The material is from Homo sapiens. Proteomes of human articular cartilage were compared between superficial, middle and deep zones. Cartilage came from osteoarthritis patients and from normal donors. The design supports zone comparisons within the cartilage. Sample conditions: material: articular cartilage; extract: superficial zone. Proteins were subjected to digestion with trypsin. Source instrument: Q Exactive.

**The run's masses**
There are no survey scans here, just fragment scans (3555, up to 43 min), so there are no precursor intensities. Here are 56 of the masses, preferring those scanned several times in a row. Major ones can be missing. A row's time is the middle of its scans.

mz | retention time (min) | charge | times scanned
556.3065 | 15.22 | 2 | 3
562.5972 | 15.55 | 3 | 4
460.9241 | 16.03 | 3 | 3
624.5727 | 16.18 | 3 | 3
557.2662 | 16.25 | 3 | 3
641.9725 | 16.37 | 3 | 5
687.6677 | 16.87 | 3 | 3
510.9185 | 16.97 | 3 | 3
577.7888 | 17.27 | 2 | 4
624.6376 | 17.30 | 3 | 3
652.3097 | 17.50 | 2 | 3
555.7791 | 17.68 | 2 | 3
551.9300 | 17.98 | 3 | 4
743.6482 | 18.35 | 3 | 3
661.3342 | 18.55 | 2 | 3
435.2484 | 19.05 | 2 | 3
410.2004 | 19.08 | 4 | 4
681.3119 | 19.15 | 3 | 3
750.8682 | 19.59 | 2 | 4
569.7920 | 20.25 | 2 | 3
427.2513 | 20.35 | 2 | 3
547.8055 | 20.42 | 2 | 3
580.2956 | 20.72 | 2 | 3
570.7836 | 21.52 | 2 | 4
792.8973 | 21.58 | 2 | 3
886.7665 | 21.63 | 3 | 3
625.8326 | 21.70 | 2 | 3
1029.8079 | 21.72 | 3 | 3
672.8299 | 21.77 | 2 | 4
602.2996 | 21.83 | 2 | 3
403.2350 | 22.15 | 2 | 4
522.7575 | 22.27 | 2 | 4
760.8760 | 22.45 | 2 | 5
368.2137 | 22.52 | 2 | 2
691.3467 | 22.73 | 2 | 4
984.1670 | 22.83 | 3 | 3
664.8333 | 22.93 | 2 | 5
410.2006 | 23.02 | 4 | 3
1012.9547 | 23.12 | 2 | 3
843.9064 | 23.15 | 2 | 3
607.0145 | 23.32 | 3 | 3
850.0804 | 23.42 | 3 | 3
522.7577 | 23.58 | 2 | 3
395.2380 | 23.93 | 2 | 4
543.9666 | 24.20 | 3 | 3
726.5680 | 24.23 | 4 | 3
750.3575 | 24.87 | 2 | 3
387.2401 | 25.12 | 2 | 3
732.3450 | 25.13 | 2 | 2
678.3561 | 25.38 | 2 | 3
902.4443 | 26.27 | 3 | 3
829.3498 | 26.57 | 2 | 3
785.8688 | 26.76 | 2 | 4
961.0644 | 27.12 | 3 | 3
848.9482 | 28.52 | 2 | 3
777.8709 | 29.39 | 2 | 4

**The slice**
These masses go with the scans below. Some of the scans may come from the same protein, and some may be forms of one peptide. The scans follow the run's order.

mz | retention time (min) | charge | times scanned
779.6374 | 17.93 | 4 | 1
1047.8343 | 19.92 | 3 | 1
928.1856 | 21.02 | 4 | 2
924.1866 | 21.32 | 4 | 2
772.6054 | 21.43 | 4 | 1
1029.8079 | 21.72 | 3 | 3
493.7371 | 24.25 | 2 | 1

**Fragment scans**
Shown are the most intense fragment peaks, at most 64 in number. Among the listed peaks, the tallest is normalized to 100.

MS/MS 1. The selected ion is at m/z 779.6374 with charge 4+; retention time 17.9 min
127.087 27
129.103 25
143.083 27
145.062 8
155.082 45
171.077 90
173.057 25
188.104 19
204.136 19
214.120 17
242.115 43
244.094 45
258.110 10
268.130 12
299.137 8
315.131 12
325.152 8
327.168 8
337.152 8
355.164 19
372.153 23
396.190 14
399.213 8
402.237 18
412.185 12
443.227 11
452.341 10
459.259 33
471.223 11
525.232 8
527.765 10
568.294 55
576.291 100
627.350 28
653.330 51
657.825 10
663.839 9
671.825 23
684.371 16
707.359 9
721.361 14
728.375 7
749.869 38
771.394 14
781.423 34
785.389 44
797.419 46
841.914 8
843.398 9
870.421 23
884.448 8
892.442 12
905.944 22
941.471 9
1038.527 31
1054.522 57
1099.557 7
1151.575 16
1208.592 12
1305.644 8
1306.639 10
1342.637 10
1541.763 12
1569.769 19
Marked peaks:
y13++	576.29
int. P[+15.9949]G	171.08
y12+	1054.52
y15++	653.33
y9+	797.42
int. PG	155.08
b3+	244.09
b18++	785.39
int. GAP[+15.9949]	242.12
b17++	749.87
y5+	459.26
y7+	627.35
int. AA	143.08
int. PG-CO	127.09
y1-H2O+	129.10
b2+	173.06
b15++	671.83
b5+	372.15
b20++	870.42
b21++	905.94
y2+	204.14
int. PP[+15.9949]GS	355.16
b18+	1569.77
y4+	402.24
y13+	1151.58
y8+	684.37
b16++	721.36
int. P[+15.9949]GAPG	396.19
int. GPP[+15.9949]	268.13
b4+	315.13
a18+	1541.76
y14+	1208.59
a6+	443.23
b6+	471.22
y15+ isotope	1306.64
y12++	527.77
b15+	1342.64
int. P[+15.9949]GS	258.11
y11+	941.47
b19++	841.91
y15+	1305.64
int. PP[+15.9949]GSP[+15.9949]G	525.23
a2+	145.06
int. AGPT	327.17
int. GPP[+15.9949]G	325.15
y10+	884.45
y9++	399.21
int. GAP[+15.9949]G	299.14
ID: DGAAGVKGDRGETGAVGAP[+15.9949]GAPGPP[+15.9949]GSP[+15.9949]GPAGPTGK (75%); alternatively something else (25%)

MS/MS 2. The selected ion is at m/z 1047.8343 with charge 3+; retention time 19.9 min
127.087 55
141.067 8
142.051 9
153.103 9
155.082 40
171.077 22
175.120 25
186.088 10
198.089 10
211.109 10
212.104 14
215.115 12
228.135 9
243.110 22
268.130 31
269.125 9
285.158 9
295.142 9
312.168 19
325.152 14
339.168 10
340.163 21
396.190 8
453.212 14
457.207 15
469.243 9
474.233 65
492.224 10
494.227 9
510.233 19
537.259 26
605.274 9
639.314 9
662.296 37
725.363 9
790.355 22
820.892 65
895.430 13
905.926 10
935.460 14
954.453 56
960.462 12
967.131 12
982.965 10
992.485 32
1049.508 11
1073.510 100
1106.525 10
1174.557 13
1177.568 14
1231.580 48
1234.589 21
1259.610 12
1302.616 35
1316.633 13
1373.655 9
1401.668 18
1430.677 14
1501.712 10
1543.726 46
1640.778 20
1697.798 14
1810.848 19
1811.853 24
Marked peaks:
y10+	1073.51
y17++	820.89
y4+	474.23
y20++	954.45
int. GP-CO	127.09
y12+	1231.58
y16+	1543.73
int. GP	155.08
y6+	662.30
y13+	1302.62
int. GPP[+15.9949]	268.13
y10++	537.26
y1+	175.12
y19+ isotope	1811.85
y7+	790.36
b4+	243.11
int. P[+15.9949]G	171.08
b5+	340.16
b16+	1234.59
y17+	1640.78
b7+	510.23
y19+	1810.85
a5+	312.17
y31++	1401.67
y4-NH3+	457.21
b6+	453.21
y15+	1430.68
b15+	1177.57
y18+	1697.80
int. GPP[+15.9949]G	325.15
y29++	1316.63
y11+	1174.56
a4+	215.12
y9+	960.46
int. PP[+15.9949]	211.11
b7-H2O+	492.22
b19+	1501.71
b3+	186.09
int. AGPP[+15.9949]	339.17
b14+	1106.53
y19++	905.93
y21++	982.97
int. PEGGK	469.24
int. PP[+15.9949]GPE	494.23
y5+	605.27
y14+	1373.66
ID: GGAGPP[+15.9949]GPEGGKGAAGPP[+15.9949]GPP[+15.9949]GAAGTP[+15.9949]GLQGMP[+15.9949]GER (75%); alternatively something else (25%)

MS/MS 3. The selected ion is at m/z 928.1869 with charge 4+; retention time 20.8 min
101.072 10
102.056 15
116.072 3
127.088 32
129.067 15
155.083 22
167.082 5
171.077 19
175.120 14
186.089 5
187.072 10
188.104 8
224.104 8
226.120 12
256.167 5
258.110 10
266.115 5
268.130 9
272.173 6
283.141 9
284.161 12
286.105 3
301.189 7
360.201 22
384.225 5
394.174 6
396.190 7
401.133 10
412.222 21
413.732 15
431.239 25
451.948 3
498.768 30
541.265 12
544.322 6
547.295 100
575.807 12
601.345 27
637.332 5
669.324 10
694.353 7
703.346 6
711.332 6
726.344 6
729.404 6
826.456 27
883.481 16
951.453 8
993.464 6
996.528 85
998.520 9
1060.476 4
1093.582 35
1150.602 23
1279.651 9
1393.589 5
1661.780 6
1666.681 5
Marked peaks:
y11++	547.30
y10+	996.53
y11+	1093.58
int. GP-CO	127.09
y10++	498.77
y6+	601.35
y8+	826.46
y4+	431.24
y12+	1150.60
y3+	360.20
int. GP	155.08
int. P[+15.9949]GLQ	412.22
int. P[+15.9949]G	171.08
y9+	883.48
b2+	129.07
y8++	413.73
imm(E)	102.06
y1+	175.12
b6+	541.27
y12++	575.81
int. P[+15.9949]GL	284.16
int. PQ	226.12
b7+	669.32
b3+	258.11
int. GE	187.07
int. P[+15.9949]GDD	401.13
a2+	101.07
int. GPP[+15.9949]	268.13
y13+	1279.65
int. QGP	283.14
b11+	951.45
int. P[+15.9949]GPQ	396.19
y7+	729.40
y5+	544.32
b8+	726.34
b18+	1661.78
int. QG	186.09
int. P[+15.9949]GD	286.11
ID: AGEP[+15.9949]GLQGPAGPP[+15.9949]GEKGEP[+15.9949]GDDGPSGAEGPP[+15.9949]GPQGLAGQR (35%); alternatively something else (65%)

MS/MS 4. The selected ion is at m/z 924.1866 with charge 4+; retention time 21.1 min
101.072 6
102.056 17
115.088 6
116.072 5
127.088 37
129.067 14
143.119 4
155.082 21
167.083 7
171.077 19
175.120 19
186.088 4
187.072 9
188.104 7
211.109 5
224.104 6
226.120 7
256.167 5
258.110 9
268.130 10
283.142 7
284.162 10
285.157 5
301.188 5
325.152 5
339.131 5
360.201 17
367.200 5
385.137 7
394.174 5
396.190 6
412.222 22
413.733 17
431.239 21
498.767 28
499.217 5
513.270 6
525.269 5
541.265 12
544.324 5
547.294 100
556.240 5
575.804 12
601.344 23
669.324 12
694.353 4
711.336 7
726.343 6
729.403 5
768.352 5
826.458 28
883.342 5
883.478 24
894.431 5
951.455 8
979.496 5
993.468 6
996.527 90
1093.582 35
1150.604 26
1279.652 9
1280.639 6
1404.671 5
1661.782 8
Marked peaks:
y11++	547.29
y10+	996.53
int. GP-CO	127.09
y11+	1093.58
y8+	826.46
y10++	498.77
y12+	1150.60
y9+	883.48
y6+	601.34
int. P[+15.9949]GLQ	412.22
int. GP	155.08
y4+	431.24
y1+	175.12
int. P[+15.9949]G	171.08
y3+	360.20
y8++	413.73
imm(E)	102.06
b2+	129.07
b6+	541.27
y12++	575.80
b7+	669.32
int. P[+15.9949]GL	284.16
int. GPP[+15.9949]	268.13
int. GE	187.07
b3+	258.11
y13+	1279.65
b18+	1661.78
b11+	951.46
int. PQ	226.12
int. PGDD	385.14
int. QGP	283.14
b8+	726.34
y13+ isotope	1280.64
int. P[+15.9949]GPQ	396.19
a2+	101.07
a6+	513.27
int. PSGAEG	499.22
int. PP[+15.9949]GEK	525.27
b10+	894.43
y5+	544.32
y7+	729.40
y10-NH3+	979.50
int. PP[+15.9949]	211.11
int. GPP[+15.9949]G	325.15
int. QG	186.09
ID: AGEP[+15.9949]GLQGPAGPP[+15.9949]GEKGEPGDDGPSGAEGPP[+15.9949]GPQGLAGQR (30%); alternatively AGEP[+15.9949]GLQGPAGPPGEKGEP[+15.9949]GDDGPSGAEGPP[+15.9949]GPQGLAGQR (5%); alternatively something else (65%)
The site of the modification is ambiguous.

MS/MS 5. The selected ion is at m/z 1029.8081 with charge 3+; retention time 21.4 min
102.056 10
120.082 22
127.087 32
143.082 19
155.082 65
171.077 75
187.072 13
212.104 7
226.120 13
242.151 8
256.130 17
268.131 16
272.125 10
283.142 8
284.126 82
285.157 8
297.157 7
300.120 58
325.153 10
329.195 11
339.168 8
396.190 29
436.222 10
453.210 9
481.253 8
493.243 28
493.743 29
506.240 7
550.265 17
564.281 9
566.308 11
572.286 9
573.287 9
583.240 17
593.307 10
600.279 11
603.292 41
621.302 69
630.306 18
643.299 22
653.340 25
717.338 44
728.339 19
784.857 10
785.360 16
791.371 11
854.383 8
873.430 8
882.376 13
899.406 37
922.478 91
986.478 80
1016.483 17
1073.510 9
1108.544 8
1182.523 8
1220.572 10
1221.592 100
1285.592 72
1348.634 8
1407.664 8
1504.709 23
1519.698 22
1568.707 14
Marked peaks:
y13-CH4SO+	1221.59
y10-CH4SO+	922.48
int. PGE	284.13
y10+	986.48
int. P[+15.9949]G	171.08
y13+	1285.59
b8+	621.30
b2+	155.08
int. GEP[+15.9949]	300.12
y7+	717.34
b8-H2O+	603.29
a2+	127.09
y10++	493.74
int. P[+15.9949]GPQ	396.19
b6+	493.24
y7-CH4SO+	653.34
y16-CH4SO+	1504.71
y13++	643.30
imm(F)	120.08
b17+	1519.70
int. P[+15.9949]G-CO	143.08
y6+	630.31
b7+	550.27
int. PGEP[+15.9949]GE	583.24
b12+	1016.48
y16++ isotope	785.36
b3+	268.13
y16+	1568.71
int. GE	187.07
int. PQ	226.12
int. P[+15.9949]GPQGF	600.28
y6-CH4SO+	566.31
b10+	791.37
y3+	329.20
a8+	593.31
b14+	1220.57
b4+	325.15
imm(E)	102.06
int. PP[+15.9949]GPA	436.22
y16++	784.86
y5+	573.29
int. P[+15.9949]GPQG	453.21
b13+	1073.51
int. P[+15.9949]GPA	339.17
y9+	873.43
y12-CH4SO+	1108.54
y15-CH4SO+	1407.66
int. GPQ	283.14
b15+	1348.63
int. NP	212.10
a4+	297.16
ID: GPP[+15.9949]GPAGAP[+15.9949]GPQGFQGNPGEP[+15.9949]GEP[+15.9949]GVSGPM[+15.9949]GPR (35%); alternatively something else (65%)

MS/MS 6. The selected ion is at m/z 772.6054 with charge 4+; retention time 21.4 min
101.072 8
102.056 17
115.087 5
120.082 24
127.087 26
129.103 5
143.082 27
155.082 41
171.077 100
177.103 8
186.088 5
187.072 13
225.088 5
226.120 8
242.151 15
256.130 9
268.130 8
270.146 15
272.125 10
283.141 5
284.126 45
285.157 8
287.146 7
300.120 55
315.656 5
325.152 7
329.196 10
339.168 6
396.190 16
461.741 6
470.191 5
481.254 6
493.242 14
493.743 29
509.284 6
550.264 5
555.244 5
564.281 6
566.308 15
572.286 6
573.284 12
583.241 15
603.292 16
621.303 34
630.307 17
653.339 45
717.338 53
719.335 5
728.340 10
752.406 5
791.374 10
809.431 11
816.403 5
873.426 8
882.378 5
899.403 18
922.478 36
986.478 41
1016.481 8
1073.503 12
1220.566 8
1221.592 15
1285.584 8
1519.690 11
Marked peaks:
int. P[+15.9949]G	171.08
int. P[+15.9949]GE	300.12
y7+	717.34
int. GEP	284.13
y7-CH4SO+	653.34
y10+	986.48
b2+	155.08
y10-CH4SO+	922.48
b8+	621.30
y10++	493.74
int. P[+15.9949]G-CO	143.08
a2+	127.09
imm(F)	120.08
y6+	630.31
imm(E)	102.06
b8-H2O+	603.29
int. P[+15.9949]GPQ	396.19
int. P[+15.9949]GEPGE	583.24
int. P[+15.9949]GV	270.15
y6-CH4SO+	566.31
b6+	493.24
int. GE	187.07
b13+	1073.50
y5+	573.28
b17+	1519.69
y9-CH4SO+	809.43
y3+	329.20
b10+	791.37
y15++	728.34
int. PQ	226.12
imm(Q)	101.07
b12+	1016.48
y9+	873.43
b3+	268.13
b14+	1220.57
y5++	287.15
b4+	325.15
y10-CH4SO++	461.74
y5-CH4SO+	509.28
int. P[+15.9949]GPA	339.17
int. GPQ	283.14
y15-H2O++	719.34
y6++	315.66
y8-CH4SO+	752.41
b7+	550.26
int. QG	186.09
y8+	816.40
ID: GPP[+15.9949]GPAGAP[+15.9949]GPQGFQGNP[+15.9949]GEPGEP[+15.9949]GVSGPM[+15.9949]GPR (35%); alternatively something else (65%)

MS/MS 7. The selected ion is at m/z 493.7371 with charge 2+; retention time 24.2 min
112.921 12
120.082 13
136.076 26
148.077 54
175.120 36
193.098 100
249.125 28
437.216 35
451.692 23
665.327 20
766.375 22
Marked peaks:
y1+	175.12
y3+	437.22
imm(Y)	136.08
y5+	665.33
imm(F)	120.08
ID: GTYDLDFR (85%); alternatively something else (15%)

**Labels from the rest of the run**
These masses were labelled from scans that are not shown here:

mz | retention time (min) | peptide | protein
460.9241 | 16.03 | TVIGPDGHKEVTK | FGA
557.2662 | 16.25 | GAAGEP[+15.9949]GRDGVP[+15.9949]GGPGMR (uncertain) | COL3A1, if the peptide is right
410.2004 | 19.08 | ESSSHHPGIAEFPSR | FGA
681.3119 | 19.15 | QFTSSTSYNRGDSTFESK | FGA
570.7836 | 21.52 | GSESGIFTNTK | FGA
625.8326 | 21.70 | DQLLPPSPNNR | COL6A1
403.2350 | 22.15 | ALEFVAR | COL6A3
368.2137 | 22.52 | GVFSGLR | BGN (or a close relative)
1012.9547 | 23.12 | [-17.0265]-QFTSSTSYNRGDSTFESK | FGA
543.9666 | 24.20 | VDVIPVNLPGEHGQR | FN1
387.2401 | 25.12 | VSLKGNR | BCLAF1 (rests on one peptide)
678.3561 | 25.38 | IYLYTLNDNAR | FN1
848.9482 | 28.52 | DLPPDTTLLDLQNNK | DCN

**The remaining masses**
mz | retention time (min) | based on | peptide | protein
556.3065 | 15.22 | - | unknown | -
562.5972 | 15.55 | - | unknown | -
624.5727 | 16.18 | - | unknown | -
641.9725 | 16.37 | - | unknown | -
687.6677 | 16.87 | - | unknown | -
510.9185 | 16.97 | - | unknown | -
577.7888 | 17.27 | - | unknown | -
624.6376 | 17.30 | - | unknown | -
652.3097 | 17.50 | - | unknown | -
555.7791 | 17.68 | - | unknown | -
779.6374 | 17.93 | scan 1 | DGAAGVKGDRGETGAVGAP[+15.9949]GAPGPP[+15.9949]GSP[+15.9949]GPAGPTGK (uncertain) | COL2A1, if the peptide is right
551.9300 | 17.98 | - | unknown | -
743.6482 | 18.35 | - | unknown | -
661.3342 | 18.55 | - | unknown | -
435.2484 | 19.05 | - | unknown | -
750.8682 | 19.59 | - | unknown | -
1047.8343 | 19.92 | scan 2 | GGAGPP[+15.9949]GPEGGKGAAGPP[+15.9949]GPP[+15.9949]GAAGTP[+15.9949]GLQGMP[+15.9949]GER (uncertain) | COL3A1, if the peptide is right
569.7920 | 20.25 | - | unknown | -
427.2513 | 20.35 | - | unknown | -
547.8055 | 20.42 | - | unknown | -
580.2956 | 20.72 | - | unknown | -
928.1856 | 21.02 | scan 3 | AGEP[+15.9949]GLQGPAGPP[+15.9949]GEKGEP[+15.9949]GDDGPSGAEGPP[+15.9949]GPQGLAGQR (only a guess) | COL2A1, if the peptide is right
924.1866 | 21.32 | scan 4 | AGEP[+15.9949]GLQGPAGPP[+15.9949]GEKGEPGDDGPSGAEGPP[+15.9949]GPQGLAGQR (only a guess) | COL2A1, if the peptide is right
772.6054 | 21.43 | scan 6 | GPP[+15.9949]GPAGAP[+15.9949]GPQGFQGNP[+15.9949]GEPGEP[+15.9949]GVSGPM[+15.9949]GPR (only a guess) | COL2A1, if the peptide is right
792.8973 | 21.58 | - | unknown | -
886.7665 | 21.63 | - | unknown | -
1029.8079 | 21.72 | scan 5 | GPP[+15.9949]GPAGAP[+15.9949]GPQGFQGNPGEP[+15.9949]GEP[+15.9949]GVSGPM[+15.9949]GPR (only a guess) | COL2A1, if the peptide is right
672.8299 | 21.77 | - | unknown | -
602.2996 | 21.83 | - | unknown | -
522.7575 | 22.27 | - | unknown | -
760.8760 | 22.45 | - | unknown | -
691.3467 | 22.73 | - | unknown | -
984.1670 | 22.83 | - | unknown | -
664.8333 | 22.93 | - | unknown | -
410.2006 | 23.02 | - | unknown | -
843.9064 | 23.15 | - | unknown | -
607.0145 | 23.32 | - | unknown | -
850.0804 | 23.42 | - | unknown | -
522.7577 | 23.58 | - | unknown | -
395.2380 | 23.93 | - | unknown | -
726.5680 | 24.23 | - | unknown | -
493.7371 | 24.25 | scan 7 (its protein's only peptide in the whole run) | GTYDLDFR | RBM6 (rests on one peptide)
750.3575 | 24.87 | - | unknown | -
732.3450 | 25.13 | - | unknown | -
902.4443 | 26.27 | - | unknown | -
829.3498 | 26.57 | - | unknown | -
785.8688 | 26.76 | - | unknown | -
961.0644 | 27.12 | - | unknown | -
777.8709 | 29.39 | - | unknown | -